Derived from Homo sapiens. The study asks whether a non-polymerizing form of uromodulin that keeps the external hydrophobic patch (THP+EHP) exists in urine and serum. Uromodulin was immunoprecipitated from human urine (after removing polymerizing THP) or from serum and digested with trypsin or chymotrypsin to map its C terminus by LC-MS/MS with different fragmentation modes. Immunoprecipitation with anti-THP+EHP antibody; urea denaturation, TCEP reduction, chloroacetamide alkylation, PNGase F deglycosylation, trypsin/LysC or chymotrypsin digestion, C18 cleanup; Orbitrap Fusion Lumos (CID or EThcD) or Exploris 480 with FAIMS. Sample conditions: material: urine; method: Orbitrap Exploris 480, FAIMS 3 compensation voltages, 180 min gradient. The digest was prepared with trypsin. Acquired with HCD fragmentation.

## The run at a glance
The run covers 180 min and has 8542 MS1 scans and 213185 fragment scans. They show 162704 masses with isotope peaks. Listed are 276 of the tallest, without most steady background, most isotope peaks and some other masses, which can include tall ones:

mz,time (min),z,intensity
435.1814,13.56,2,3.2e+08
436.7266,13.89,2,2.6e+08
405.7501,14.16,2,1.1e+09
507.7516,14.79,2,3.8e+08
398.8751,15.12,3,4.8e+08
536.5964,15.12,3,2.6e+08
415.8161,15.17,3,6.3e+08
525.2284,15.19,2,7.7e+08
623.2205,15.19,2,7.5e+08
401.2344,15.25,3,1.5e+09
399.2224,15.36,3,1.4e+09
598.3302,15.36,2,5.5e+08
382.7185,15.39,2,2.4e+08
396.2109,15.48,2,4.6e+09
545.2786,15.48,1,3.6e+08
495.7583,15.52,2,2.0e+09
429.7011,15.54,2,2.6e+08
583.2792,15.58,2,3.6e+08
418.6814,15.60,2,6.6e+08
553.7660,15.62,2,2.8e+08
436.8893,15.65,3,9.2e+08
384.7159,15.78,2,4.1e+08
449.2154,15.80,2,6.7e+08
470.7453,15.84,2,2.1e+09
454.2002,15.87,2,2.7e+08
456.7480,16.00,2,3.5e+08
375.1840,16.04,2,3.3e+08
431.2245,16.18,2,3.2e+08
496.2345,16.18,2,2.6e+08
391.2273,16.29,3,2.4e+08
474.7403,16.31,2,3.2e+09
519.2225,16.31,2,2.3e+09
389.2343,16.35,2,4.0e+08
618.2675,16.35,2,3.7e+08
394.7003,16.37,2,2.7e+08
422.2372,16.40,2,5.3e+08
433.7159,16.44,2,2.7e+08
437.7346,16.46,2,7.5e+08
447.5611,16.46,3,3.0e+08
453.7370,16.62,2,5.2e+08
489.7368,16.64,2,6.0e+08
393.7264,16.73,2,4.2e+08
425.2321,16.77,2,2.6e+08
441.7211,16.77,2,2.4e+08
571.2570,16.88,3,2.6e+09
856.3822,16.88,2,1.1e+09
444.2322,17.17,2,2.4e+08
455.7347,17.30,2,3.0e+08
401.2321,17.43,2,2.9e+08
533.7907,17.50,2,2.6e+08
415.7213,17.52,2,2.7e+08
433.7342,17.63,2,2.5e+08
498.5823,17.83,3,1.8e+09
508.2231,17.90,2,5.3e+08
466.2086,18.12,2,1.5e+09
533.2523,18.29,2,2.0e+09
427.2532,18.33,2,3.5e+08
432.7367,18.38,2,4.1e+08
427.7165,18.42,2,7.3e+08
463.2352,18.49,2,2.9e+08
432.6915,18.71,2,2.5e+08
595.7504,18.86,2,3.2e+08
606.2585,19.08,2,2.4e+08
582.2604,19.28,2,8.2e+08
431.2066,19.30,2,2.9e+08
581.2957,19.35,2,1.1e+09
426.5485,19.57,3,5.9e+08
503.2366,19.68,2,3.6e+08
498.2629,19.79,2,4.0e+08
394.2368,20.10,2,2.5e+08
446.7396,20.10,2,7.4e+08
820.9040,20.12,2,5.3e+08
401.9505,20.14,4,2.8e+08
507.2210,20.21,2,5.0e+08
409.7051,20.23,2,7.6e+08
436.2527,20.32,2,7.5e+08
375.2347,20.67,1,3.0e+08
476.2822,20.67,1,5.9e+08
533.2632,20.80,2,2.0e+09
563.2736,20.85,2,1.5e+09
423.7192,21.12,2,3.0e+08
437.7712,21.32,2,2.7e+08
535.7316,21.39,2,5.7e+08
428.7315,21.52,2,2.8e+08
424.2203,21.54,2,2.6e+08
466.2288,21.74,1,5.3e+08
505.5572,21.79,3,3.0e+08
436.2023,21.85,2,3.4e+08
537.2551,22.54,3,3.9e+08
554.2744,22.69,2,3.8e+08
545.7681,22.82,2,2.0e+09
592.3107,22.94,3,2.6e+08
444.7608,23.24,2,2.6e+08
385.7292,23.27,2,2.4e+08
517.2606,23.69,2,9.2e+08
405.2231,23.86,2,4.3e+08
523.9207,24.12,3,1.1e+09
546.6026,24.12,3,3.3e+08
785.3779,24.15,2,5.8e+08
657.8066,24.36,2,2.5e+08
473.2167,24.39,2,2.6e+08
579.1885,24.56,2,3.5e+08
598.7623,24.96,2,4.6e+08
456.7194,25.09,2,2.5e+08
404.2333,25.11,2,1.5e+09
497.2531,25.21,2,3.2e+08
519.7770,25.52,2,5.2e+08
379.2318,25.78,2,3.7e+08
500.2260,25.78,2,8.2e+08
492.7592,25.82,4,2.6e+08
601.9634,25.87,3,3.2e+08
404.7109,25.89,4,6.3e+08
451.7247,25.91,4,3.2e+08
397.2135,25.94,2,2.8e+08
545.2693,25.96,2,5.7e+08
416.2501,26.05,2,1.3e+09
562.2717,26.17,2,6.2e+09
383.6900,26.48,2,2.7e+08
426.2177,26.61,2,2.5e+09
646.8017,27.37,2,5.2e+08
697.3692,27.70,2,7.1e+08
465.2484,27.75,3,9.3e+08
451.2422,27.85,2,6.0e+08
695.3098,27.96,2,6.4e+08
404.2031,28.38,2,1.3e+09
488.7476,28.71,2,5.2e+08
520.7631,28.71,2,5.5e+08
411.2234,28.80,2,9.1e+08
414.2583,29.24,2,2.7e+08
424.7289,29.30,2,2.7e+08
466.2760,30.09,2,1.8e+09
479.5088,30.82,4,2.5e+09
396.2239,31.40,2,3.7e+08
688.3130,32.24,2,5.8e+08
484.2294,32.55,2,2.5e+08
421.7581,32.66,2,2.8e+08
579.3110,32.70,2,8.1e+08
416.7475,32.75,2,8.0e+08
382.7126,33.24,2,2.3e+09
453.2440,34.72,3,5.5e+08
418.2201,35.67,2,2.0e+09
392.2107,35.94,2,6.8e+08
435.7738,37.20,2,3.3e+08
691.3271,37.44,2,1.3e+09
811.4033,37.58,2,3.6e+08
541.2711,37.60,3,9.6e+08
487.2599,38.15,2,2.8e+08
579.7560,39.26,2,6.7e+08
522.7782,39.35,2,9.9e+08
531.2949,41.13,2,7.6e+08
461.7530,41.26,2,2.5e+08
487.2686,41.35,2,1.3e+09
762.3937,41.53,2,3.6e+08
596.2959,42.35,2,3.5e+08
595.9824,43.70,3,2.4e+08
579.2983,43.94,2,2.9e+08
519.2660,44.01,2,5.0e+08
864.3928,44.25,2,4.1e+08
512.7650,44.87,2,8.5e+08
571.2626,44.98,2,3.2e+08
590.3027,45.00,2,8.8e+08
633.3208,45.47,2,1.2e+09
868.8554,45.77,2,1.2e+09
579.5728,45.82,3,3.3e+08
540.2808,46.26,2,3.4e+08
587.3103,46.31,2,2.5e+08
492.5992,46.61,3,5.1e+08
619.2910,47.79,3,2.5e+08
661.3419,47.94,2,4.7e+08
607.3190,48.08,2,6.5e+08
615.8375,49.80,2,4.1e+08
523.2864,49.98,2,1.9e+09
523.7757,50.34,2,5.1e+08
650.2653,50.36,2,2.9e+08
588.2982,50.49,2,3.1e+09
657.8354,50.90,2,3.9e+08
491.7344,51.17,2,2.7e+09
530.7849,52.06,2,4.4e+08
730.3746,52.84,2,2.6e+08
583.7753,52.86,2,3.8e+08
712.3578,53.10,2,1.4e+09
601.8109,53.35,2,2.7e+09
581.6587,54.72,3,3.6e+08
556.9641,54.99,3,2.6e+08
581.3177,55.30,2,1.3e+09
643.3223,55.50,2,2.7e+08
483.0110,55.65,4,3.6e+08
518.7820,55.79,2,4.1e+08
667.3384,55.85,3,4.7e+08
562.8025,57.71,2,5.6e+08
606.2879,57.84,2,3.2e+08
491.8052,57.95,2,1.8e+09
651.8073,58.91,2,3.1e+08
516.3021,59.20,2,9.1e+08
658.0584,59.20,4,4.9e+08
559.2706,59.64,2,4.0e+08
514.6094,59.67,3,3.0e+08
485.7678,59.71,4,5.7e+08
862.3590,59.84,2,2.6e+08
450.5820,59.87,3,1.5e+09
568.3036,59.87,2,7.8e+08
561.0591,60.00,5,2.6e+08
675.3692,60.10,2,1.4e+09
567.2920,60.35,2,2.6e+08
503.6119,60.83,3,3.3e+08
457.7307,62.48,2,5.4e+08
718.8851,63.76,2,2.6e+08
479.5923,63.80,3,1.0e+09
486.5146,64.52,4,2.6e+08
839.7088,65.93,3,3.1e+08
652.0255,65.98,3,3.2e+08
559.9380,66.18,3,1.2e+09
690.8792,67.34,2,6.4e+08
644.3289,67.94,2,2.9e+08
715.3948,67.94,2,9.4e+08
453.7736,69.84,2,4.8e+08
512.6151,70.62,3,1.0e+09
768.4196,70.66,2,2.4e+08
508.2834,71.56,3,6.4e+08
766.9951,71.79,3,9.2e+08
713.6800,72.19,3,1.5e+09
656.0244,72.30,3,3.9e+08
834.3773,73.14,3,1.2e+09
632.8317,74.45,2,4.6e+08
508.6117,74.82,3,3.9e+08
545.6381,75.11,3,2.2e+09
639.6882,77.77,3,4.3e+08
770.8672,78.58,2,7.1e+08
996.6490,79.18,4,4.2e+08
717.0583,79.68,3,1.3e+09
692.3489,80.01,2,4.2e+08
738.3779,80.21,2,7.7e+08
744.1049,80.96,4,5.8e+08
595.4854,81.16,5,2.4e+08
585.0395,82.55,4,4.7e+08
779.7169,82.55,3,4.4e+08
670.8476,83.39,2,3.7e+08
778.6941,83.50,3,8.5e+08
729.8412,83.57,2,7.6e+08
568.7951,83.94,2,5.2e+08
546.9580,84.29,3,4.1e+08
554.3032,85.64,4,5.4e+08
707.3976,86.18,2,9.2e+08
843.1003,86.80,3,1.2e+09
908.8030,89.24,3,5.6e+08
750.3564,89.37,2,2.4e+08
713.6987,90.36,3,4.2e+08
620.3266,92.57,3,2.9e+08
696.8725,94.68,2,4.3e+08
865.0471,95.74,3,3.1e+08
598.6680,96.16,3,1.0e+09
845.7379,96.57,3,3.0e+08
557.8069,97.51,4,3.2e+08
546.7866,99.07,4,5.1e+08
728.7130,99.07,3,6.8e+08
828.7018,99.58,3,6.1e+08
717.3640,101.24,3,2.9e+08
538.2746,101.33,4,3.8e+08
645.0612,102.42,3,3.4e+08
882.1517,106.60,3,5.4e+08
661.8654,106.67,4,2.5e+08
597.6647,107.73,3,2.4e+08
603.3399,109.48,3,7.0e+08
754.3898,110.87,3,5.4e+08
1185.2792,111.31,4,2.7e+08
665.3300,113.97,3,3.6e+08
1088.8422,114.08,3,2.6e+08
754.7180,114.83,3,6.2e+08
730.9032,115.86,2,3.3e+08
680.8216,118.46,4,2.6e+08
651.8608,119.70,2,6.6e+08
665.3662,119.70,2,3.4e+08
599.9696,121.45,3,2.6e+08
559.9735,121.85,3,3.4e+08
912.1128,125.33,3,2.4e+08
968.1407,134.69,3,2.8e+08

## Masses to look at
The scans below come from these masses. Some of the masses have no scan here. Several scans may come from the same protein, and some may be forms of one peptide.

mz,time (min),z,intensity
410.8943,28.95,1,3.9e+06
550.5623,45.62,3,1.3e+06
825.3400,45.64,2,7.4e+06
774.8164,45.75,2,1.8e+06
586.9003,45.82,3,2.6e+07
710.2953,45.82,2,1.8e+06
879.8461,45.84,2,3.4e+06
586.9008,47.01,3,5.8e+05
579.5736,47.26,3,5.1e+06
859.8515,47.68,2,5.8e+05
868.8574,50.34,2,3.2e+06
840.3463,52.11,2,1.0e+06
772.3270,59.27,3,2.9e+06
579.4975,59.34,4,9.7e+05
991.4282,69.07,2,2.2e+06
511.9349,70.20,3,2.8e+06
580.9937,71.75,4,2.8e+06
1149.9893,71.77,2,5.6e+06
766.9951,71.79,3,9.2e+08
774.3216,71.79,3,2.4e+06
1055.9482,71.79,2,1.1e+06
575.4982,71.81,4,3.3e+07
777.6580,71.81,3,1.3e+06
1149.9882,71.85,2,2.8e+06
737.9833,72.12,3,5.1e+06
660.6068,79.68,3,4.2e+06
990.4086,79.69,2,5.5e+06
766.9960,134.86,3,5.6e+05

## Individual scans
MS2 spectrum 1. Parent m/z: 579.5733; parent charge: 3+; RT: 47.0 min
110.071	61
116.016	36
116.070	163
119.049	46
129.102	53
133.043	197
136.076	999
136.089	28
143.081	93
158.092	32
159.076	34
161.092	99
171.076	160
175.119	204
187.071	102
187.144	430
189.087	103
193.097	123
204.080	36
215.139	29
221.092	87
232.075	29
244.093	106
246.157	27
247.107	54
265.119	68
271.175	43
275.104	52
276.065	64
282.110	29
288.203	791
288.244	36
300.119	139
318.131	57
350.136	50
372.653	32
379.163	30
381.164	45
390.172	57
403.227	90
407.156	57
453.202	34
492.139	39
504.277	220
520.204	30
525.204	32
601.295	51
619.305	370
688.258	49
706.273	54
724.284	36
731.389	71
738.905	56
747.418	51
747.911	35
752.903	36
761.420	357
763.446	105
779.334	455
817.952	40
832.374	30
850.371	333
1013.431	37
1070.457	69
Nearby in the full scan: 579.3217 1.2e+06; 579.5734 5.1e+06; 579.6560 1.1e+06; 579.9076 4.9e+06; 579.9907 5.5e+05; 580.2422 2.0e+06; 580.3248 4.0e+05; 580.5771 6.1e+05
Peak labels: 133.043 (immonium C(cam)), 136.076 (immonium Y), 158.092 (y1-17), 159.076 (internal-GE-28), 161.092 (a2), 171.076 (b2-18), 175.119 (y1), 187.071 (internal-GE), 189.087 (b2), 193.097 (internal-YG-28), 204.080 (internal-AC(+57.02)-28), 221.092 (internal-YG), 232.075 (internal-AC(+57.02)), 244.093 (internal-GEG), 271.175 (y2-17), 276.065 (internal-C(+57.02)D), 288.203 (y2), 300.119 (b3-18), 318.131 (b3), 350.136 (internal-EYG), 381.164 (y6-18(2+)), 390.172 (y6(2+)), 403.227 (y3), 407.156 (internal-YGEG), 492.139 (internal-C(+57.02)DTD), 504.277 (y4), 520.204 (b5-18), 601.295 (y5-18), 619.305 (y5), 706.273 (b7-18), 724.284 (b7), 779.334 (y6), 850.371 (y7), 1013.431 (y8), 1070.457 (y9)
Likeliest peptide: STEYGEGYAC(+57.02)DTDLR (confident, 99%)
Source protein: Uromodulin (UMOD, P07911)

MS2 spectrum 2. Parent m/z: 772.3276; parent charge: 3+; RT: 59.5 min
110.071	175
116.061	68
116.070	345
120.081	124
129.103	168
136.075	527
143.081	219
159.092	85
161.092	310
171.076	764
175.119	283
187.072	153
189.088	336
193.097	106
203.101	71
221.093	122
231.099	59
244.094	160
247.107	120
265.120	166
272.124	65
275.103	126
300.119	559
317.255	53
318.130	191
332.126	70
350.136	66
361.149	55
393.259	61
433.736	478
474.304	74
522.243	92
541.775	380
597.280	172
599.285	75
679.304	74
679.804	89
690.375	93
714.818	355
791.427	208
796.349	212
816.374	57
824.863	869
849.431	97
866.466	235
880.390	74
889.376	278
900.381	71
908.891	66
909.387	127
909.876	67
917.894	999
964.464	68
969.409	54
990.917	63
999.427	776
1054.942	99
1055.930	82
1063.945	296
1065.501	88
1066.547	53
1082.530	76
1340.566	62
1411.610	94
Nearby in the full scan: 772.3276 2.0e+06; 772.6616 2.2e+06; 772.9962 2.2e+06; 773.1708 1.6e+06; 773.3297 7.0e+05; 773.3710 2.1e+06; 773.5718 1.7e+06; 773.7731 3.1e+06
Relative to scan 1, this peptide measures about 578.26 Da heavier. The peaks in common include scan 1's b2, b3 and y1. Moved by the same mass, divided by the ion's charge: scan 1's y2 to 866.466 (y6 here), y4 to 1082.530 (y8 here), y6(2+) to 679.304 (y10(2+) here).
Peak labels: 136.075 (immonium Y), 159.092 (immonium W), 161.092 (a2), 171.076 (b2-18), 175.119 (y1), 187.072 (internal-GE), 189.088 (b2), 193.097 (internal-YG-28), 203.101 (internal-TE-28), 221.093 (internal-YG), 231.099 (internal-TE), 244.094 (internal-GEG), 300.119 (b3-18), 318.130 (b3), 332.126 (internal-EYG-18), 350.136 (internal-EYG), 433.736 (y6(2+)), 522.243 (y3-18), 541.775 (y8(2+)), 597.280 (y4), 599.285 (y9(2+)), 679.304 (y10(2+)), 679.804 (y10(2+) isotope), 714.818 (y11(2+)), 796.349 (y12(2+)), 824.863 (y13(2+)), 849.431 (y6-17), 866.466 (y6), 880.390 (y14-18(2+)), 889.376 (y14(2+)), 908.891 (y15-18(2+)), 909.387 (y15-17(2+)), 917.894 (y15(2+)), 964.464 (y7-17), 990.917 (y16-17(2+)), 999.427 (y16(2+)), 1054.942 (y17-18(2+)), 1063.945 (y17(2+)), 1065.501 (y8-17), 1082.530 (y8), 1340.566 (y10-17), 1411.610 (y11-17)
Likeliest peptide: STEYGEGYAC(+57.02)DTDLRGW(+15.99)YR (leaning, 70%)
Source protein: Uromodulin (UMOD, P07911), if the peptide is right

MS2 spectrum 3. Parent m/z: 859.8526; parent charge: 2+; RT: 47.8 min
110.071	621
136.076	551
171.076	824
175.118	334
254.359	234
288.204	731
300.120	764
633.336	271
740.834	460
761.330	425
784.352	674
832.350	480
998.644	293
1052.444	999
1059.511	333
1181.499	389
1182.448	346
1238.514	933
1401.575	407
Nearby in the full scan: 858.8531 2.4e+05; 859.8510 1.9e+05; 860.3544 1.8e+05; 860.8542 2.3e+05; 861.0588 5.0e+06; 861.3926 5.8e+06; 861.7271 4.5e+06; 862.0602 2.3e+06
Peak labels: 136.076 (immonium Y), 171.076 (b2-18), 175.118 (y1), 288.204 (y2), 300.120 (b3-18), 761.330 (y6), 832.350 (y7), 1052.444 (y9), 1181.499 (y10), 1238.514 (y11), 1401.575 (y12)
Likeliest peptide: STEYGEGYAC(+57.02)DT(-18.01)DLR (tentative, 40%); STEYGEGYAC(+57.02)D(-18.01)TDLR (doubtful, 25%); STEYGEGYAC(+57.02)DTD(-18.01)LR (doubtful, 25%)
Localization is not certain.
Source protein: Uromodulin (UMOD, P07911)

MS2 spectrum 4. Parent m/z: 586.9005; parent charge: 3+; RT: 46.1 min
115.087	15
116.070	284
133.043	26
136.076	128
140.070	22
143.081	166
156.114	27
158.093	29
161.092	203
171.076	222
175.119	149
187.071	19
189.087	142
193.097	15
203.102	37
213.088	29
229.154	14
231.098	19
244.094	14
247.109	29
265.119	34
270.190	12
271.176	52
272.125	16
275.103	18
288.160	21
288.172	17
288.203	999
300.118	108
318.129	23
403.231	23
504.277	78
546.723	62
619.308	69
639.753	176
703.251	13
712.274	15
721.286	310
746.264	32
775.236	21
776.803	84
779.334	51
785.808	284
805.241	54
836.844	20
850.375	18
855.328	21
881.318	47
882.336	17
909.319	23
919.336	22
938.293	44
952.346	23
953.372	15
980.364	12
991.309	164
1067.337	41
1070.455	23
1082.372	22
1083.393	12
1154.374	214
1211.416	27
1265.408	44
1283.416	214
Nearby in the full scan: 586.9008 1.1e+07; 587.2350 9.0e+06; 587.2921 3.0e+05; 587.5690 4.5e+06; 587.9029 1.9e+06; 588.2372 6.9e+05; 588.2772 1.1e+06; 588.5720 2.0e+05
Compared with scan 1, this peptide measures about 21.98 Da heavier. The peaks in common include that scan's y1, y2, y3, y4, y5, y6, y7 and y9. Moved by the same mass: that scan's b7 to 746.264.
Peak labels: 133.043 (immonium C(cam)), 136.076 (immonium Y), 158.093 (y1-17), 161.092 (a2), 171.076 (b2-18), 175.119 (y1), 189.087 (b2), 203.102 (internal-TE-28), 213.088 (internal-TE-18), 231.098 (internal-TE), 270.190 (y2-18), 271.176 (y2-17), 288.203 (y2), 300.118 (b3-18), 318.129 (b3), 403.231 (y3), 504.277 (y4), 619.308 (y5), 639.753 (y11(2+)), 712.274 (y12-18(2+)), 721.286 (y12(2+)), 746.264 (b7), 776.803 (y13-18(2+)), 779.334 (y6), 785.808 (y13(2+)), 850.375 (y7), 909.319 (b8), 980.364 (b9), 1070.455 (y9)
Likeliest peptide: STEYGEGYAC(+57.02)DTDLR plus a sodium ion in place of a proton (+21.982 Da), site not determined (fairly confident, 90%)
Source protein: Uromodulin (UMOD, P07911)

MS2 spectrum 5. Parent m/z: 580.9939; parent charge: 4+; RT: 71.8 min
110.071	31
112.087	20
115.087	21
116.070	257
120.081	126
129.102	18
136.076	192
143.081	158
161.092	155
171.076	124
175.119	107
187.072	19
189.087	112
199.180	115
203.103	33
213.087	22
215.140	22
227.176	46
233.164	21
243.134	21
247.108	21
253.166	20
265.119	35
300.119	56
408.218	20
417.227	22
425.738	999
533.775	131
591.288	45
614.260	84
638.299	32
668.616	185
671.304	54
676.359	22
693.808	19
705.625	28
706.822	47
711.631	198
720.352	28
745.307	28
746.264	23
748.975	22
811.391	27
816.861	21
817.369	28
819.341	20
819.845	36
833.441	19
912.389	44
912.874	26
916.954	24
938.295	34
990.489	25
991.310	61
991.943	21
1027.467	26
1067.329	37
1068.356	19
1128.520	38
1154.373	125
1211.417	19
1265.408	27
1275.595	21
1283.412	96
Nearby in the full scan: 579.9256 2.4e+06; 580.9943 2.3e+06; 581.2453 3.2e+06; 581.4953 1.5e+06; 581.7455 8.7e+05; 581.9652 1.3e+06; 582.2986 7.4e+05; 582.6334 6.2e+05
Compared with scan 4, this peptide measures about 562.27 Da heavier. Shared peaks include scan 4's b2, b7 and y1.
Peak labels: 112.087 (immonium R-17), 136.076 (immonium Y), 161.092 (a2), 171.076 (b2-18), 175.119 (y1), 189.087 (b2), 300.119 (b3-18), 417.227 (y6-17(2+)), 425.738 (y6(2+)), 533.775 (y8(2+)), 591.288 (y9(2+)), 614.260 (y15(3+)), 668.616 (y16(3+)), 671.304 (y10(2+)), 706.822 (y11(2+)), 711.631 (y17(3+)), 720.352 (y5-17), 745.307 (y18(3+)), 746.264 (b7), 816.861 (y13(2+)), 817.369 (y13(2+) isotope), 833.441 (y6-17)
Likeliest peptide: STEYGEGYAC(+57.02)DTDLRGWYR plus a sodium ion in place of a proton (+21.982 Da), site not determined (fairly confident, 90%)
Source protein: Uromodulin (UMOD, P07911)

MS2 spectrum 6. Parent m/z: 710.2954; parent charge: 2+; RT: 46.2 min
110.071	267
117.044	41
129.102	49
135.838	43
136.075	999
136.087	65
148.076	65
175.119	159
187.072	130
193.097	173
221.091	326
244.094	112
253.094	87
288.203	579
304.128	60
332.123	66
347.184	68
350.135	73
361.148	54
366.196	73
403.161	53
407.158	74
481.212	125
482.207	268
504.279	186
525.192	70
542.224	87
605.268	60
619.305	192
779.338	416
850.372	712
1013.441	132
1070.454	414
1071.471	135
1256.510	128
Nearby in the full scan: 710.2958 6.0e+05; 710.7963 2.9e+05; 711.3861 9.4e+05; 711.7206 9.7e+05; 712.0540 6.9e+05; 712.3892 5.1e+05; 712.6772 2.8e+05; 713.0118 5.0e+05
Compared with scan 1, this peptide measures about 317.12 Da lighter. The peaks in common include that scan's y1, y2, y4, y5, y6, y7, y8 and y9. Shifted by that mass: scan 1's b7 to 407.158 (b4 here).
Peak labels: 136.075 (immonium Y), 175.119 (y1), 187.072 (internal-GE), 193.097 (a2), 221.091 (b2), 244.094 (internal-GEG), 288.203 (y2), 332.123 (b3-18), 350.135 (b3), 407.158 (b4), 504.279 (y4), 619.305 (y5), 779.338 (y6), 850.372 (y7), 1013.441 (y8), 1070.454 (y9), 1256.510 (y11)
Likeliest peptide: YGEGYAC(+57.02)DTDLR (confident, 99%)
Source protein: Uromodulin (UMOD, P07911)

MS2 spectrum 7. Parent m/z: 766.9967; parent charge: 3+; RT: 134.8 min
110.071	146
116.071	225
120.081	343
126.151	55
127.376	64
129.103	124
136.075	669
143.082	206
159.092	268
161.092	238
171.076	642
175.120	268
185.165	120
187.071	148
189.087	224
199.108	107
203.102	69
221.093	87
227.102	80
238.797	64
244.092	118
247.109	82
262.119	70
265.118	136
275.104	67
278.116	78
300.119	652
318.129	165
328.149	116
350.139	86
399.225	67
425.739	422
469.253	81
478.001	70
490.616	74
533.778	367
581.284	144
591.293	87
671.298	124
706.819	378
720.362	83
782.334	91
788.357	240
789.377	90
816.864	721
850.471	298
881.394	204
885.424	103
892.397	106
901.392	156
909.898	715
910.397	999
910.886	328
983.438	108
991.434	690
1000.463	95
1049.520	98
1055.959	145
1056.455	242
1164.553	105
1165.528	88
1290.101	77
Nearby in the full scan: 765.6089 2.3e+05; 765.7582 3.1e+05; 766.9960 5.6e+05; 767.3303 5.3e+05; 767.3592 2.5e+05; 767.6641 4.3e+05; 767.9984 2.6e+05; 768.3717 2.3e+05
Against scan 5, the neutral mass is about 21.98 Da lighter. The peaks in common include scan 5's b2, y1, y6(2+), y8(2+), y9(2+), y10(2+), y11(2+) and y13(2+).
Peak labels: 136.075 (immonium Y), 159.092 (immonium W), 161.092 (a2), 171.076 (b2-18), 175.120 (y1), 187.071 (internal-GE), 189.087 (b2), 221.093 (internal-YG), 244.092 (internal-GEG), 300.119 (b3-18), 318.129 (b3), 425.739 (y6(2+)), 533.778 (y8(2+)), 581.284 (y4), 591.293 (y9(2+)), 671.298 (y10(2+)), 706.819 (y11(2+)), 720.362 (y5-17), 788.357 (y12(2+)), 816.864 (y13(2+)), 850.471 (y6), 881.394 (y14(2+)), 901.392 (y15-17(2+)), 909.898 (y15(2+)), 910.397 (y15(2+) isotope), 991.434 (y16(2+)), 1049.520 (y8-17), 1055.959 (y17(2+)), 1056.455 (y17(2+) isotope), 1164.553 (y9-17)
Likeliest peptide: STEYGEGYAC(+57.02)DTDLRGWYR (confident, 99%)
Source protein: Uromodulin (UMOD, P07911)

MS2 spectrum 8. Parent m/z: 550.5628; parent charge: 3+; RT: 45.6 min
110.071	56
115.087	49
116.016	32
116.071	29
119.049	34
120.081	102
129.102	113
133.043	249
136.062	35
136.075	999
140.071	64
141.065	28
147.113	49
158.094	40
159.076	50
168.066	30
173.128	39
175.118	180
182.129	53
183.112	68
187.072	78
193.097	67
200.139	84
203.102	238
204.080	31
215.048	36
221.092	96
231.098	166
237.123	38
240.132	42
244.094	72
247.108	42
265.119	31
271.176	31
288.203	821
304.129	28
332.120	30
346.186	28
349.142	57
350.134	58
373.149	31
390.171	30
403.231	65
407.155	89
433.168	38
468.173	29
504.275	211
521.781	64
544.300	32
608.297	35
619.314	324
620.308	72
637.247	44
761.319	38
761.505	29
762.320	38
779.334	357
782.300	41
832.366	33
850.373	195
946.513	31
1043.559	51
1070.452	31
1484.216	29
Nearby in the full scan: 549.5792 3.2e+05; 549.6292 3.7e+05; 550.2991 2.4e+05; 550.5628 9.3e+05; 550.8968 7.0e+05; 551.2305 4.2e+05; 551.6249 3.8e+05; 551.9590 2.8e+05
Against scan 1, the neutral mass is about 87.03 Da lighter. Shared peaks include scan 1's y1, y2, y3, y4, y6, y6(2+), y7 and y9. Moved by the same mass: scan 1's b3 to 231.098 (b2 here), b7 to 637.247 (b6 here).
Peak labels: 133.043 (immonium C(cam)), 136.075 (immonium Y), 158.094 (y1-17), 159.076 (internal-GE-28), 175.118 (y1), 187.072 (internal-GE), 193.097 (internal-YG-28), 203.102 (a2), 221.092 (internal-YG), 231.098 (b2), 244.094 (internal-GEG), 271.176 (y2-17), 288.203 (y2), 350.134 (internal-EYG), 390.171 (y6(2+)), 403.231 (y3), 407.155 (internal-YGEG), 433.168 (b4-18), 504.275 (y4), 637.247 (b6), 761.319 (y6-18), 779.334 (y6), 782.300 (b7-18), 832.366 (y7-18), 850.373 (y7), 1070.452 (y9)
Likeliest peptide: TEYGEGYAC(+57.02)DTDLR (confident, 99%)
Source protein: Uromodulin (UMOD, P07911)

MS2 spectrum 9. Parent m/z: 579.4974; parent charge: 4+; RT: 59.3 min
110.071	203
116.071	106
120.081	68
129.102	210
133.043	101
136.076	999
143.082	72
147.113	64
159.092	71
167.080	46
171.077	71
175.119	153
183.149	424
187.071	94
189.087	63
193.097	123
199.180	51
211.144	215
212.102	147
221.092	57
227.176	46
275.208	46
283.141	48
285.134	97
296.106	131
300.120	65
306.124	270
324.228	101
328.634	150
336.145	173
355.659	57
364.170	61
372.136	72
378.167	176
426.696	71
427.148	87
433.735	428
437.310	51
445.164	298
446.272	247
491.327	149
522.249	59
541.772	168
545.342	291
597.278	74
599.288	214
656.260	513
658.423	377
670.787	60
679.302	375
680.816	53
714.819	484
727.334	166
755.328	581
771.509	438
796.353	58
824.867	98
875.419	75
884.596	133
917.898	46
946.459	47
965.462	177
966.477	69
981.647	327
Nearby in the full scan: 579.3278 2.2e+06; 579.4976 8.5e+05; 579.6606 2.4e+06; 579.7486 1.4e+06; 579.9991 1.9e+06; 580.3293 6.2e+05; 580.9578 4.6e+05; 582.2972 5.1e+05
Relative to scan 7, the neutral mass is about 15.99 Da heavier. The peaks in common include that scan's b2 and y1. Moved by the same mass, divided by the ion's charge: that scan's y4 to 597.278, y6(2+) to 433.735, y8(2+) to 541.772, y9(2+) to 599.288, y10(2+) to 679.302.
Peak labels: 133.043 (immonium C(cam)), 136.076 (immonium Y), 159.092 (immonium W), 171.077 (b2-18), 175.119 (y1), 189.087 (b2), 300.120 (b3-18), 433.735 (y6(2+)), 522.249 (y3-18), 541.772 (y8(2+)), 597.278 (y4), 599.288 (y9(2+)), 670.787 (y10-17(2+)), 679.302 (y10(2+)), 714.819 (y11(2+)), 796.353 (y12(2+)), 824.867 (y13(2+)), 917.898 (y15(2+))
Likeliest peptide: STEYGEGYAC(+57.02)DTDLRGW(+15.99)YR (leaning, 70%)
Source protein: Uromodulin (UMOD, P07911), if the peptide is right

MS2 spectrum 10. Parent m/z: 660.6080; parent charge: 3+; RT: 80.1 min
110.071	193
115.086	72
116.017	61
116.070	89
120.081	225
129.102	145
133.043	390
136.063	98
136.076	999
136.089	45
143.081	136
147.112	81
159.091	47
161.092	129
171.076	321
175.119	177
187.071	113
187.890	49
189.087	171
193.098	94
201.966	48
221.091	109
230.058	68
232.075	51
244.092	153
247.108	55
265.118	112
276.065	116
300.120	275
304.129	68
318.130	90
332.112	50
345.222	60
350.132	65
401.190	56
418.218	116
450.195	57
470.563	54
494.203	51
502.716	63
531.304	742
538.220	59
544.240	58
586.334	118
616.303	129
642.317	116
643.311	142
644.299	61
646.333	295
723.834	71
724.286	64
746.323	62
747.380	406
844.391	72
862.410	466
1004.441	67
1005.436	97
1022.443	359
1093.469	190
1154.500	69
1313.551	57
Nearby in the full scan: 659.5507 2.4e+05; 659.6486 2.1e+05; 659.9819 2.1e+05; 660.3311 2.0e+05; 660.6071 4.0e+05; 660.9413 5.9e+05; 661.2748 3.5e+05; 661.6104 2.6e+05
Relative to scan 1, this peptide measures about 243.10 Da heavier. Shared peaks include scan 1's b2, b3 and b7. Shifted by that mass: scan 1's y1 to 418.218 (y3 here), y2 to 531.304 (y4 here), y3 to 646.333 (y5 here), y4 to 747.380 (y6 here), y5 to 862.410 (y7 here).
Peak labels: 133.043 (immonium C(cam)), 136.076 (immonium Y), 159.091 (immonium W), 161.092 (a2), 171.076 (b2-18), 187.071 (internal-GE), 189.087 (b2), 193.098 (internal-YG-28), 221.091 (internal-YG), 232.075 (internal-AC(+57.02)), 244.092 (internal-GEG), 276.065 (internal-C(+57.02)D), 300.120 (b3-18), 318.130 (b3), 332.112 (internal-DTD), 401.190 (y3-17), 418.218 (y3), 502.716 (y8-18(2+)), 531.304 (y4), 538.220 (b5), 646.333 (y5), 724.286 (b7), 747.380 (y6), 844.391 (y7-18), 862.410 (y7), 1004.441 (y8-18), 1022.443 (y8), 1093.469 (y9), 1313.551 (y11)
Likeliest peptide: STEYGEGYAC(+57.02)DTDLRGW (confident, 99%)
Source protein: Uromodulin (UMOD, P07911)

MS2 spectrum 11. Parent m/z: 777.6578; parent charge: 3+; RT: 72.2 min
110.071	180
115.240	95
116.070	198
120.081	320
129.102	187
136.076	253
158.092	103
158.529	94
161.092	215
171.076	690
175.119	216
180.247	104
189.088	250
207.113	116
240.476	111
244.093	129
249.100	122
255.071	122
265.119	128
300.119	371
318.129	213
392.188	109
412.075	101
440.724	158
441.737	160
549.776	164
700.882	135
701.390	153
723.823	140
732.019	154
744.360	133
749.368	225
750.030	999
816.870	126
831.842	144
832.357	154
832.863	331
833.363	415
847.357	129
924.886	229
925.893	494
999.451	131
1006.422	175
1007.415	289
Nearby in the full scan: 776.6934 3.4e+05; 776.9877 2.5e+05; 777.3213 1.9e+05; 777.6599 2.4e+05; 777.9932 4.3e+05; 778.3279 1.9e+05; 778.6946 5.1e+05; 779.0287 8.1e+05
Peak labels: 136.076 (immonium Y), 158.092 (y1-17), 161.092 (a2), 171.076 (b2-18), 175.119 (y1), 189.088 (b2), 244.093 (internal-GEG), 300.119 (b3-18), 318.129 (b3), 441.737 (y6(2+)), 549.776 (y8(2+)), 832.863 (y13(2+)), 833.363 (y13(2+) isotope), 925.893 (y15(2+)), 1007.415 (y16(2+))
Likeliest peptide: STEYGEGYAC(+57.02)DTDLRGW(+31.99)YR (doubtful, 35%)
Source protein: Uromodulin (UMOD, P07911), if the peptide is right

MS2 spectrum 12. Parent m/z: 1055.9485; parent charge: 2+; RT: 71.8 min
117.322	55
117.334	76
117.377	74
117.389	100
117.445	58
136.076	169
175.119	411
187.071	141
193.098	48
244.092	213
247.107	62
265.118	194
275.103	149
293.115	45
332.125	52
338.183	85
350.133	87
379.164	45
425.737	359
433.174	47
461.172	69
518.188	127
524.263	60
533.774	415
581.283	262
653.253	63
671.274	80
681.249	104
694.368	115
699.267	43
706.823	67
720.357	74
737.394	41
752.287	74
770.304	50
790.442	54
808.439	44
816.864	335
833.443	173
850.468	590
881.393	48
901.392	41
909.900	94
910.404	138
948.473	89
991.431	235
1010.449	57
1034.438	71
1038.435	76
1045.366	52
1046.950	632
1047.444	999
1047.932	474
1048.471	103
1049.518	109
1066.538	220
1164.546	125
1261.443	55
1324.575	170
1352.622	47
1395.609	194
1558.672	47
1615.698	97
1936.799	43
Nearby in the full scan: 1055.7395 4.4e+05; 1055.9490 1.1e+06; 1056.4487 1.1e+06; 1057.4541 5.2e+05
Against scan 7, the neutral mass is about 188.09 Da lighter. The peaks in common include that scan's y4, y6, y8(2+), y11(2+), y13(2+), y14(2+), y15(2+) and y16(2+).
Peak labels: 136.076 (immonium Y), 175.119 (y1), 187.071 (internal-GE), 244.092 (internal-GEG), 265.118 (a2), 275.103 (b2-18), 293.115 (b2), 332.125 (b3-18), 338.183 (y2), 350.133 (b3), 461.172 (b4-18), 518.188 (b5-18), 524.263 (y3), 533.774 (y8(2+)), 581.283 (y4), 681.249 (b6-18), 699.267 (b6), 706.823 (y11(2+)), 720.357 (y5-17), 737.394 (y5), 752.287 (b7-18), 770.304 (b7), 816.864 (y13(2+)), 833.443 (y6-17), 850.468 (y6), 881.393 (y14(2+)), 901.392 (y15-17(2+)), 909.900 (y15(2+)), 910.404 (y15(2+) isotope), 948.473 (y7-17), 991.431 (y16(2+)), 1045.366 (b9), 1046.950 (prec-18(2+)), 1047.444 (prec-17(2+)), 1049.518 (y8-17), 1066.538 (y8), 1164.546 (y9-17), 1261.443 (b11), 1324.575 (y10-17), 1395.609 (y11-17), 1558.672 (y12-17), 1615.698 (y13-17), 1936.799 (b16)
Likeliest peptide: EYGEGYAC(+57.02)DTDLRGWYR (confident, 99%)
Source protein: Uromodulin (UMOD, P07911)

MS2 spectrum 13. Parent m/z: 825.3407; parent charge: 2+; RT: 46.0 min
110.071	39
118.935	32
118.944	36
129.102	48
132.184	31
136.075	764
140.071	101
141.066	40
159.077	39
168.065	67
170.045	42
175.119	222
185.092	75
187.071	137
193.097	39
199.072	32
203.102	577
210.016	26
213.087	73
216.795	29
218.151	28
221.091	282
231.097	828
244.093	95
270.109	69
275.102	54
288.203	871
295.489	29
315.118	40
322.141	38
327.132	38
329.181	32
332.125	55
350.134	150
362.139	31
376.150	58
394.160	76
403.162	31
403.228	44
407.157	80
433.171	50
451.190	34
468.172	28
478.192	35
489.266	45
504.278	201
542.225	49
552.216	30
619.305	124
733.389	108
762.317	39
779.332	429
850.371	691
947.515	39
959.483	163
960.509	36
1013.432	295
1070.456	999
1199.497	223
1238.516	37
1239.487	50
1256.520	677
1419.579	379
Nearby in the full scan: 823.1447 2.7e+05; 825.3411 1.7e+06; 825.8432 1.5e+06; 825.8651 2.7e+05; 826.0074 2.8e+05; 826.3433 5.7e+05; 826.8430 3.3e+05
Same neutral mass as scan 8, at another charge and at about the same time. Shared peaks include that scan's b2, y1, y2, y3, y4, y6, y7 and y9.
Peak labels: 136.075 (immonium Y), 159.077 (internal-GE-28), 175.119 (y1), 187.071 (internal-GE), 193.097 (internal-YG-28), 203.102 (a2), 213.087 (b2-18), 221.091 (internal-YG), 231.097 (b2), 244.093 (internal-GEG), 288.203 (y2), 332.125 (internal-EYG-18), 350.134 (internal-EYG), 376.150 (b3-18), 394.160 (b3), 403.228 (y3), 407.157 (internal-YGEG), 433.171 (b4-18), 504.278 (y4), 619.305 (y5), 779.332 (y6), 850.371 (y7), 1013.432 (y8), 1070.456 (y9), 1199.497 (y10), 1238.516 (y11-18), 1239.487 (y11-17), 1256.520 (y11), 1419.579 (y12)
Likeliest peptide: TEYGEGYAC(+57.02)DTDLR (confident, 99%)
Source protein: Uromodulin (UMOD, P07911)

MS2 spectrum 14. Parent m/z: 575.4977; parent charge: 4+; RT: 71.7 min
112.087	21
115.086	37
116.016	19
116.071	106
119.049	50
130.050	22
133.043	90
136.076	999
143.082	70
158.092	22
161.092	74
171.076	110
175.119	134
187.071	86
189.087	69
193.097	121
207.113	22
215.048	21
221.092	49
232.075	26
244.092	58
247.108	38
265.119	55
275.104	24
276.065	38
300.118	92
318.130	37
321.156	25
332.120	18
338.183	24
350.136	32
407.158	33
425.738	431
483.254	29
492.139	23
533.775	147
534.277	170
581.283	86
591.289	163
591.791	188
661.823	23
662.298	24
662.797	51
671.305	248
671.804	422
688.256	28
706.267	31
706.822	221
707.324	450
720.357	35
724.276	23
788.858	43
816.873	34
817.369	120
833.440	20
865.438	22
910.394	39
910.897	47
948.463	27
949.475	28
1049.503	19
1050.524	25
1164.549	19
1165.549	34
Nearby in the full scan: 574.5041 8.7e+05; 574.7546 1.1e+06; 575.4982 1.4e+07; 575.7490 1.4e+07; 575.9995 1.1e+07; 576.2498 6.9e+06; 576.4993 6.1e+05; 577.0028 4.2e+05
The same neutral mass as scan 7, at another charge, but 63 min earlier. Shared peaks include that scan's y1, y4, y6(2+), y8(2+), y9(2+), y10(2+), y11(2+) and y13(2+).
Peak labels: 112.087 (immonium R-17), 133.043 (immonium C(cam)), 136.076 (immonium Y), 158.092 (y1-17), 161.092 (a2), 171.076 (b2-18), 175.119 (y1), 187.071 (internal-GE), 189.087 (b2), 193.097 (internal-YG-28), 221.092 (internal-YG), 232.075 (internal-AC(+57.02)), 244.092 (internal-GEG), 276.065 (internal-C(+57.02)D), 300.118 (b3-18), 318.130 (b3), 321.156 (y2-17), 338.183 (y2), 350.136 (internal-EYG), 407.158 (internal-YGEG), 425.738 (y6(2+)), 483.254 (y7(2+)), 492.139 (internal-C(+57.02)DTD), 533.775 (y8(2+)), 534.277 (y8(2+) isotope), 581.283 (y4), 591.289 (y9(2+)), 591.791 (y9(2+) isotope), 662.298 (y10-18(2+)), 662.797 (y10-17(2+)), 671.305 (y10(2+)), 706.267 (b7-18), 706.822 (y11(2+)), 720.357 (y5-17), 724.276 (b7), 816.873 (y13(2+)), 833.440 (y6-17), 948.463 (y7-17), 949.475 (y7-17 isotope), 1164.549 (y9-17)
Likeliest peptide: STEYGEGYAC(+57.02)DTDLRGWYR (confident, 99%)
Source protein: Uromodulin (UMOD, P07911)

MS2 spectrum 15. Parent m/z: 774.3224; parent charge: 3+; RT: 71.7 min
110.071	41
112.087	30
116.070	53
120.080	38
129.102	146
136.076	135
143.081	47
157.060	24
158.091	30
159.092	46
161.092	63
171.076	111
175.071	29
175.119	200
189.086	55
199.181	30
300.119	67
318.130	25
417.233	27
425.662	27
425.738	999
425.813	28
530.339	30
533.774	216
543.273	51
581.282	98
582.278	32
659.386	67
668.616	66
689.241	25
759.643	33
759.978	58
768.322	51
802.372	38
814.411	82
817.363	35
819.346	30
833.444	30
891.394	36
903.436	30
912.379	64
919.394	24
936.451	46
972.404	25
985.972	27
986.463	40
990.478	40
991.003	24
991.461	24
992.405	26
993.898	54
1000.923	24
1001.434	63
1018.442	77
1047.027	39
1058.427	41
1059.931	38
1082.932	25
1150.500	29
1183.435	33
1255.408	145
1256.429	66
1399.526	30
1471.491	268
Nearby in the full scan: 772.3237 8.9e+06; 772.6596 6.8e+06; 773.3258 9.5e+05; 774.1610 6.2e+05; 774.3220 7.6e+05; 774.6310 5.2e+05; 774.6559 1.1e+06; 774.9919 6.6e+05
Peak labels: 112.087 (immonium R-17), 136.076 (immonium Y), 158.091 (y1-17), 159.092 (immonium W), 161.092 (a2), 171.076 (b2-18), 175.119 (y1), 189.086 (b2), 300.119 (b3-18), 318.130 (b3), 425.738 (y6(2+)), 533.774 (y8(2+)), 581.282 (y4), 582.278 (y9-18(2+)), 668.616 (y16(3+)), 689.241 (b6), 768.322 (prec-18(3+)), 833.444 (y6-17), 912.379 (y15-17(2+)), 992.405 (b17(2+)), 993.898 (y16-17(2+)), 1058.427 (y17-17(2+)), 1255.408 (b11), 1471.491 (b13)
Likeliest peptide: STEYGEGYAC(+57.02)DTDLRGWYR + a sodium ion in place of a proton (+21.982 Da) (site open) (tentative, 40%)
Source protein: Uromodulin (UMOD, P07911), if the peptide is right

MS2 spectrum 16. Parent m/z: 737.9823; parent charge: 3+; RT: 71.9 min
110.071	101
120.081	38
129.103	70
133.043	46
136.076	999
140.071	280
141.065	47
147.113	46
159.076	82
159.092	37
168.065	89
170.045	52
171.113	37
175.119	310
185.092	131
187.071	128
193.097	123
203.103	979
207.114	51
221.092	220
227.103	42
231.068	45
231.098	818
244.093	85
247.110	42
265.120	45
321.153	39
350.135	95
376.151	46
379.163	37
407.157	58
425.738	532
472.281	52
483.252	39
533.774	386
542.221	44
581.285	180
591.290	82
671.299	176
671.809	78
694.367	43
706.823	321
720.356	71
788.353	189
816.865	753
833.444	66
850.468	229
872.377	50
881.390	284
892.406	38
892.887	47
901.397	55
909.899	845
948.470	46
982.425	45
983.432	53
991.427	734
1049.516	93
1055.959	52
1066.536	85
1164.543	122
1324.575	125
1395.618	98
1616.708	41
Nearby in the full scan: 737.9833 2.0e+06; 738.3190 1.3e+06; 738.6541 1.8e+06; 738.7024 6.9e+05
Compared with scan 14, this peptide measures about 87.04 Da lighter. Shared peaks include that scan's y4, y6(2+), y7(2+), y8(2+), y9(2+), y10(2+), y11(2+) and y13(2+). Shifted by that mass: that scan's b3 to 231.098 (b2 here).
Peak labels: 133.043 (immonium C(cam)), 136.076 (immonium Y), 159.076 (internal-GE-28), 159.092 (immonium W), 175.119 (y1), 187.071 (internal-GE), 193.097 (internal-YG-28), 203.103 (a2), 221.092 (internal-YG), 231.098 (b2), 244.093 (internal-GEG), 321.153 (y2-17), 350.135 (internal-EYG), 376.151 (b3-18), 407.157 (internal-YGEG), 425.738 (y6(2+)), 483.252 (y7(2+)), 533.774 (y8(2+)), 581.285 (y4), 591.290 (y9(2+)), 671.299 (y10(2+)), 706.823 (y11(2+)), 720.356 (y5-17), 788.353 (y12(2+)), 816.865 (y13(2+)), 833.444 (y6-17), 850.468 (y6), 872.377 (y14-18(2+)), 881.390 (y14(2+)), 909.899 (y15(2+)), 948.470 (y7-17), 982.425 (y16-18(2+)), 991.427 (y16(2+)), 1049.516 (y8-17), 1055.959 (y17(2+)), 1066.536 (y8), 1164.543 (y9-17), 1324.575 (y10-17), 1395.618 (y11-17)
Likeliest peptide: TEYGEGYAC(+57.02)DTDLRGWYR (confident, 99%)
Source protein: Uromodulin (UMOD, P07911)

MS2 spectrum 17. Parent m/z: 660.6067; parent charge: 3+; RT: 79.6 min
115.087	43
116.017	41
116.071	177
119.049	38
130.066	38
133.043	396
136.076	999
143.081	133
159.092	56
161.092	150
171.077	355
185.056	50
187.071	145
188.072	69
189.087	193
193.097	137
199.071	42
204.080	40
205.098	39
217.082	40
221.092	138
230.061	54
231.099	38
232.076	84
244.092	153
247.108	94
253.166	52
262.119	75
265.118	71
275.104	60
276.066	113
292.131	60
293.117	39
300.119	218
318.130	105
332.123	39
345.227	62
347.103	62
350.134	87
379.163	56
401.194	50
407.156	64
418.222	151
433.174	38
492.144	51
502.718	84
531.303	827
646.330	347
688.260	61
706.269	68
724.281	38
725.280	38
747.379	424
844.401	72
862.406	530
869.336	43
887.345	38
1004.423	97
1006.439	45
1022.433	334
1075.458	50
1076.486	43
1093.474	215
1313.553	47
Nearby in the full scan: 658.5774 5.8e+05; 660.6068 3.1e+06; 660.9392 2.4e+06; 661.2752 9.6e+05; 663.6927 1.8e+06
Same precursor as scan 10. The peaks in common include scan 10's y3, y4, y5, y6, y7, y8, y9 and y11.
Peak labels: 133.043 (immonium C(cam)), 136.076 (immonium Y), 159.092 (immonium W), 161.092 (a2), 171.077 (b2-18), 187.071 (internal-GE), 189.087 (b2), 193.097 (internal-YG-28), 199.071 (internal-DT-18), 204.080 (internal-AC(+57.02)-28), 205.098 (y1), 217.082 (internal-DT), 221.092 (internal-YG), 231.099 (internal-TE), 232.076 (internal-AC(+57.02)), 244.092 (internal-GEG), 262.119 (y2), 276.066 (internal-C(+57.02)D), 292.131 (internal-GYA), 300.119 (b3-18), 318.130 (b3), 332.123 (internal-EYG-18), 347.103 (internal-AC(+57.02)D), 350.134 (internal-EYG), 401.194 (y3-17), 407.156 (internal-YGEG), 418.222 (y3), 502.718 (y8-18(2+)), 531.303 (y4), 646.330 (y5), 706.269 (b7-18), 724.281 (b7), 747.379 (y6), 844.401 (y7-18), 862.406 (y7), 869.336 (b8-18), 887.345 (b8), 1004.423 (y8-18), 1022.433 (y8), 1075.458 (y9-18), 1093.474 (y9), 1313.553 (y11)
Likeliest peptide: STEYGEGYAC(+57.02)DTDLRGW (confident, 99%)
Source protein: Uromodulin (UMOD, P07911)

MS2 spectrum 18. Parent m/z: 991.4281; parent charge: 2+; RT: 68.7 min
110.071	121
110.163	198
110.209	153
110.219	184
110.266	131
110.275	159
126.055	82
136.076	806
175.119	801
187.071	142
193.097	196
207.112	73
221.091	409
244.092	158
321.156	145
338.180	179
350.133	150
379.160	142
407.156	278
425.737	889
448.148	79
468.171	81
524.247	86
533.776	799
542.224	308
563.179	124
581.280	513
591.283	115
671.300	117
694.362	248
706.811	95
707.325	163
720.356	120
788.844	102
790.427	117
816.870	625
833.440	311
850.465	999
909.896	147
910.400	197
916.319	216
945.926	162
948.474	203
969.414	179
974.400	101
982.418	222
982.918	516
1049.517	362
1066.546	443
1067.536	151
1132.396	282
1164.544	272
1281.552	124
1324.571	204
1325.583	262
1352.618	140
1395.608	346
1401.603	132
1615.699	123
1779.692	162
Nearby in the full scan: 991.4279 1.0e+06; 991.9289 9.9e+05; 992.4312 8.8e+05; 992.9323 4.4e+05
Against scan 12, this peptide measures about 129.04 Da lighter. The peaks in common include scan 12's y2, y4, y6, y8, y8(2+), y11(2+), y13(2+) and y15(2+). Moved by the same mass: that scan's b3 to 221.091 (b2 here), b9 to 916.319 (b8 here), b11 to 1132.396 (b10 here).
Peak labels: 136.076 (immonium Y), 175.119 (y1), 187.071 (internal-GE), 193.097 (a2), 221.091 (b2), 244.092 (internal-GEG), 321.156 (y2-17), 338.180 (y2), 350.133 (b3), 379.160 (a4), 407.156 (b4), 448.148 (internal-AC(+57.02)DT), 533.776 (y8(2+)), 581.280 (y4), 591.283 (y9(2+)), 671.300 (y10(2+)), 706.811 (y11(2+)), 720.356 (y5-17), 816.870 (y13(2+)), 833.440 (y6-17), 850.465 (y6), 909.896 (y15(2+)), 910.400 (y15(2+) isotope), 916.319 (b8), 948.474 (y7-17), 982.418 (prec-18(2+)), 982.918 (prec-17(2+)), 1049.517 (y8-17), 1066.546 (y8), 1132.396 (b10), 1164.544 (y9-17), 1324.571 (y10-17), 1325.583 (y10-17 isotope), 1395.608 (y11-17), 1615.699 (y13-17)
Likeliest peptide: YGEGYAC(+57.02)DTDLRGWYR (confident, 99%)
Source protein: Uromodulin (UMOD, P07911)

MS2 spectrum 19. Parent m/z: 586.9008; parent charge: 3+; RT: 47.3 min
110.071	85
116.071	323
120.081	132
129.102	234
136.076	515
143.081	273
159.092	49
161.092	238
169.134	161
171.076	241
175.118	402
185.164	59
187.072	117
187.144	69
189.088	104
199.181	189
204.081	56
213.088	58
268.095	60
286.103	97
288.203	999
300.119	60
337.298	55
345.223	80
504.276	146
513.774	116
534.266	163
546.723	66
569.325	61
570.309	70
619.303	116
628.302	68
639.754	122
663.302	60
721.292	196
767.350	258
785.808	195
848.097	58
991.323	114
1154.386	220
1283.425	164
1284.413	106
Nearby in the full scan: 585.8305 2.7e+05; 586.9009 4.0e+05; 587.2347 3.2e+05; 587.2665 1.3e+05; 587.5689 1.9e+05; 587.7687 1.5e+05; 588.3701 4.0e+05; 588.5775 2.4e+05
Same precursor as scan 4. The peaks in common include scan 4's b2, y1, y2, y4, y5, y11(2+), y12(2+) and y13(2+).
Peak labels: 136.076 (immonium Y), 161.092 (a2), 171.076 (b2-18), 175.118 (y1), 189.088 (b2), 288.203 (y2), 300.119 (b3-18), 504.276 (y4), 619.303 (y5), 639.754 (y11(2+)), 721.292 (y12(2+)), 785.808 (y13(2+))
Likeliest peptide: STEYGEGYAC(+57.02)DTDLR with a sodium ion in place of a proton (+21.982 Da); the site is not settled (fairly confident, 90%)
Source protein: Uromodulin (UMOD, P07911)

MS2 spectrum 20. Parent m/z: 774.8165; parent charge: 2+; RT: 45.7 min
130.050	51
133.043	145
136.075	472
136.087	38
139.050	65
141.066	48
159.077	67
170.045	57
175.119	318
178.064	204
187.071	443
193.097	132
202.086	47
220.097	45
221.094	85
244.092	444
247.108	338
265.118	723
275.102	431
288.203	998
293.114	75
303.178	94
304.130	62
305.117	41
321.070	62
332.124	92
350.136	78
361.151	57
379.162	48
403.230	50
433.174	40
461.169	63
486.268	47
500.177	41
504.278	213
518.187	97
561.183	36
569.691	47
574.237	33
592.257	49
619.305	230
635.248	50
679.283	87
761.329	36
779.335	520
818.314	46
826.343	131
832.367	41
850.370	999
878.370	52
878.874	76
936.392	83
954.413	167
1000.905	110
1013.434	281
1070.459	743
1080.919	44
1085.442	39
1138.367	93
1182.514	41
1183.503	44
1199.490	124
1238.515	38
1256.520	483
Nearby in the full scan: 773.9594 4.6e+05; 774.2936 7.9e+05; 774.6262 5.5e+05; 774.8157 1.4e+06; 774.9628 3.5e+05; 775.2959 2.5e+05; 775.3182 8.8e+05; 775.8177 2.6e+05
Compared with scan 8, this peptide measures about 101.05 Da lighter. Recurring here: scan 8's y1, y2, y3, y4, y6, y7 and y9.
Peak labels: 133.043 (immonium C(cam)), 136.075 (immonium Y), 159.077 (internal-GE-28), 175.119 (y1), 187.071 (internal-GE), 193.097 (internal-YG-28), 221.094 (internal-YG), 244.092 (internal-GEG), 265.118 (a2), 275.102 (b2-18), 288.203 (y2), 293.114 (b2), 332.124 (b3-18), 350.136 (b3), 403.230 (y3), 461.169 (b4-18), 486.268 (y4-18), 504.278 (y4), 518.187 (b5-18), 619.305 (y5), 761.329 (y6-18), 779.335 (y6), 832.367 (y7-18), 850.370 (y7), 1013.434 (y8), 1070.459 (y9), 1199.490 (y10), 1238.515 (y11-18), 1256.520 (y11)
Likeliest peptide: EYGEGYAC(+57.02)DTDLR (confident, 99%)
Source protein: Uromodulin (UMOD, P07911)

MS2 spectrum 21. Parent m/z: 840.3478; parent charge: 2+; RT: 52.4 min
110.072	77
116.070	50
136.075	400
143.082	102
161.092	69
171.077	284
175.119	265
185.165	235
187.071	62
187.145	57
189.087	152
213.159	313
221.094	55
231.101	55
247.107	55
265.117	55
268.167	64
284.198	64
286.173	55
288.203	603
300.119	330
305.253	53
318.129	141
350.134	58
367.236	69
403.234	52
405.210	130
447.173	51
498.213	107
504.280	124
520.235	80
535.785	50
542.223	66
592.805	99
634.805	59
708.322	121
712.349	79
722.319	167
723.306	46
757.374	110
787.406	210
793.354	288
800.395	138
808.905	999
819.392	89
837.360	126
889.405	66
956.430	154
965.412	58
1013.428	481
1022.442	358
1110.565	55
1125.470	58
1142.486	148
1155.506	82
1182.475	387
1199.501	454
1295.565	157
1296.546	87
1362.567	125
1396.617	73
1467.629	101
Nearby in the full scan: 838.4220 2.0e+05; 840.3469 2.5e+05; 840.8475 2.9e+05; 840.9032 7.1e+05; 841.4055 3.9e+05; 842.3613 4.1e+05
Relative to scan 1, the neutral mass is about 57.02 Da lighter. Recurring here: that scan's b2, b3, y1, y2, y3 and y4. Moved by the same mass: scan 1's y6 to 722.319, y7 to 793.354, y8 to 956.430, y9 to 1013.428.
Peak labels: 136.075 (immonium Y), 161.092 (a2), 171.077 (b2-18), 175.119 (y1), 187.071 (internal-GE), 189.087 (b2), 221.094 (internal-YG), 288.203 (y2), 300.119 (b3-18), 318.129 (b3), 350.134 (internal-EYG), 403.234 (y3), 498.213 (y9-18(2+)), 504.280 (y4), 722.319 (y6), 793.354 (y7), 956.430 (y8), 1013.428 (y9), 1125.470 (y10-17), 1142.486 (y10), 1182.475 (y11-17), 1199.501 (y11), 1362.567 (y12)
Likeliest peptide: STEYGEGYACDTDLR (confident, 99%)
Source protein: Uromodulin (UMOD, P07911)

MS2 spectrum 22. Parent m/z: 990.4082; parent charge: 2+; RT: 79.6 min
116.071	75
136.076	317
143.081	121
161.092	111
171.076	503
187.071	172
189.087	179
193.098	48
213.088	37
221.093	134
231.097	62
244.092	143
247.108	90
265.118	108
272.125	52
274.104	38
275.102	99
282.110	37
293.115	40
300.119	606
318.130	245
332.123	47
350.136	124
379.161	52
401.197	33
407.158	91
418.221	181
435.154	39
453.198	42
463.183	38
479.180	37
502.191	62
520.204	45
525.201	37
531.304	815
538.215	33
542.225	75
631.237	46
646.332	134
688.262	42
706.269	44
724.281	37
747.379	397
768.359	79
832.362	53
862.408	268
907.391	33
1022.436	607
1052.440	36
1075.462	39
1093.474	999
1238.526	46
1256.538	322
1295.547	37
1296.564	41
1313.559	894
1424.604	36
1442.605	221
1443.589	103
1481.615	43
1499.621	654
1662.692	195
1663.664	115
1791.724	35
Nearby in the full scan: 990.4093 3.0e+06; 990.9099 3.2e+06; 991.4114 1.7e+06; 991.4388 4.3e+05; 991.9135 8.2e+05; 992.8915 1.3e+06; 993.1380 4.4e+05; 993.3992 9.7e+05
Same neutral mass as scan 10, at another charge and at about the same time. The peaks in common include that scan's y3, y4, y5, y6, y7, y8, y9 and y11.
Peak labels: 136.076 (immonium Y), 161.092 (a2), 171.076 (b2-18), 187.071 (internal-GE), 189.087 (b2), 193.098 (internal-YG-28), 213.088 (internal-TE-18), 221.093 (internal-YG), 231.097 (internal-TE), 244.092 (internal-GEG), 265.118 (internal-EY-28), 275.102 (internal-EY-18), 293.115 (internal-EY), 300.119 (b3-18), 318.130 (b3), 332.123 (internal-EYG-18), 350.136 (internal-EYG), 401.197 (y3-17), 407.158 (internal-YGEG), 418.221 (y3), 463.183 (b4-18), 479.180 (internal-EYGE), 520.204 (b5-18), 531.304 (y4), 538.215 (b5), 646.332 (y5), 706.269 (b7-18), 724.281 (b7), 747.379 (y6), 862.408 (y7), 1022.436 (y8), 1075.462 (y9-18), 1093.474 (y9), 1238.526 (y10-18), 1256.538 (y10), 1295.547 (y11-18), 1313.559 (y11), 1424.604 (y12-18), 1442.605 (y12), 1481.615 (y13-18), 1499.621 (y13), 1662.692 (y14), 1791.724 (y15)
Likeliest peptide: STEYGEGYAC(+57.02)DTDLRGW (confident, 99%)
Source protein: Uromodulin (UMOD, P07911)

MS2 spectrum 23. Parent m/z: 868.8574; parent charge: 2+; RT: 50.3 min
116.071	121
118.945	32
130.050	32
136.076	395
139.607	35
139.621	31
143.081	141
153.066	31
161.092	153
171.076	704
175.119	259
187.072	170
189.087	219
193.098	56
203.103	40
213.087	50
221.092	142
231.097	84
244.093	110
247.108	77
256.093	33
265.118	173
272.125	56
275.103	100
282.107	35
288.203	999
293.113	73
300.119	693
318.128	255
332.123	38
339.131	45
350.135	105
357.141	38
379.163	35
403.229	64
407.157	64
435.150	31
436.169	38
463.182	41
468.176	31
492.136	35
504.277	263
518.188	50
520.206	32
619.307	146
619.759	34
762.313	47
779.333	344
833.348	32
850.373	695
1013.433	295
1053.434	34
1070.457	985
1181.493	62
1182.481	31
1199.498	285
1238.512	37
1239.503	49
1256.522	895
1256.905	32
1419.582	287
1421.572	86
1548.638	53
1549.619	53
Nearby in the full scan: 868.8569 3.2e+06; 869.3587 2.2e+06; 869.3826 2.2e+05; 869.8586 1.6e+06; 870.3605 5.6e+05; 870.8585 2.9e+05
The same neutral mass as scan 1, in a different charge state, but 3 min later. Shared peaks include scan 1's y2, y3, y4, y5, y6, y7, y8 and y9.
Peak labels: 136.076 (immonium Y), 161.092 (a2), 171.076 (b2-18), 175.119 (y1), 187.072 (internal-GE), 189.087 (b2), 193.098 (internal-YG-28), 203.103 (internal-TE-28), 213.087 (internal-TE-18), 221.092 (internal-YG), 231.097 (internal-TE), 244.093 (internal-GEG), 265.118 (internal-EY-28), 275.103 (internal-EY-18), 288.203 (y2), 293.113 (internal-EY), 300.119 (b3-18), 318.128 (b3), 332.123 (internal-EYG-18), 350.135 (internal-EYG), 403.229 (y3), 407.157 (internal-YGEG), 463.182 (b4-18), 492.136 (internal-C(+57.02)DTD), 504.277 (y4), 520.206 (b5-18), 619.307 (y5), 619.759 (y11-18(2+)), 762.313 (y6-17), 779.333 (y6), 833.348 (y7-17), 850.373 (y7), 1013.433 (y8), 1053.434 (y9-17), 1070.457 (y9), 1181.493 (y10-18), 1182.481 (y10-17), 1199.498 (y10), 1238.512 (y11-18), 1239.503 (y11-17), 1256.522 (y11), 1419.582 (y12), 1548.638 (y13)
Likeliest peptide: STEYGEGYAC(+57.02)DTDLR (confident, 99%)
Source protein: Uromodulin (UMOD, P07911)

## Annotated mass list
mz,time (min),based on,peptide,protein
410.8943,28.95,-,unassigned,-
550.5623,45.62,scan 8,TEYGEGYAC(+57.02)DTDLR,UMOD
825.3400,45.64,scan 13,TEYGEGYAC(+57.02)DTDLR,UMOD
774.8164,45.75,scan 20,EYGEGYAC(+57.02)DTDLR,UMOD
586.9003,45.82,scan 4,"STEYGEGYAC(+57.02)DTDLR plus a sodium ion in place of a proton (+21.982 Da), site not determined",UMOD
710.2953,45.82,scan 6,YGEGYAC(+57.02)DTDLR,UMOD
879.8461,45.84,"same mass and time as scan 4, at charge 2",STEYGEGYAC(+57.02)DTDLR + a sodium ion in place of a proton (+21.982 Da) (site open),UMOD
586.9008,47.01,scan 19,"STEYGEGYAC(+57.02)DTDLR plus a sodium ion in place of a proton (+21.982 Da), site not determined",UMOD
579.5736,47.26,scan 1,STEYGEGYAC(+57.02)DTDLR,UMOD
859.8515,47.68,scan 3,STEYGEGYAC(+57.02)DT(-18.01)DLR (site uncertain),UMOD
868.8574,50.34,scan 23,STEYGEGYAC(+57.02)DTDLR,UMOD
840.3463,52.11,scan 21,STEYGEGYACDTDLR,UMOD
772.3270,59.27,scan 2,STEYGEGYAC(+57.02)DTDLRGW(+15.99)YR (uncertain),"UMOD, if the peptide is right"
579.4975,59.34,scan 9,STEYGEGYAC(+57.02)DTDLRGW(+15.99)YR (uncertain),"UMOD, if the peptide is right"
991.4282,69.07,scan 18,YGEGYAC(+57.02)DTDLRGWYR,UMOD
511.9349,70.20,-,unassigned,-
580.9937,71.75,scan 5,STEYGEGYAC(+57.02)DTDLRGWYR with a sodium ion in place of a proton (+21.982 Da) (unlocalised),UMOD
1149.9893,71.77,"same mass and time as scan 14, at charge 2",STEYGEGYAC(+57.02)DTDLRGWYR,UMOD
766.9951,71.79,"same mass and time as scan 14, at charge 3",STEYGEGYAC(+57.02)DTDLRGWYR,UMOD
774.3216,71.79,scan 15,"STEYGEGYAC(+57.02)DTDLRGWYR plus a sodium ion in place of a proton (+21.982 Da), site not determined (only a guess)","UMOD, if the peptide is right"
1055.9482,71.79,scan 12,EYGEGYAC(+57.02)DTDLRGWYR,UMOD
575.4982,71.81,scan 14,STEYGEGYAC(+57.02)DTDLRGWYR,UMOD
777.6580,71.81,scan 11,STEYGEGYAC(+57.02)DTDLRGW(+31.99)YR (only a guess),"UMOD, if the peptide is right"
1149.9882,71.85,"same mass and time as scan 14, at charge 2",STEYGEGYAC(+57.02)DTDLRGWYR,UMOD
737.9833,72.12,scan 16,TEYGEGYAC(+57.02)DTDLRGWYR,UMOD
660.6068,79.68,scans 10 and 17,STEYGEGYAC(+57.02)DTDLRGW,UMOD
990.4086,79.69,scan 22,STEYGEGYAC(+57.02)DTDLRGW,UMOD
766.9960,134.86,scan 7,STEYGEGYAC(+57.02)DTDLRGWYR,UMOD

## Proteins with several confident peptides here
- Scans 1, 3, 4, 5, 6, 7, 8, 10, 12, 13, 14, 16, 17, 18, 19, 20, 21, 22 and 23: 9 peptides of Uromodulin (UMOD, P07911). These scans cover residues 186-204 of its 640 residues. Scans 2, 9, 11 and 15 may belong here too.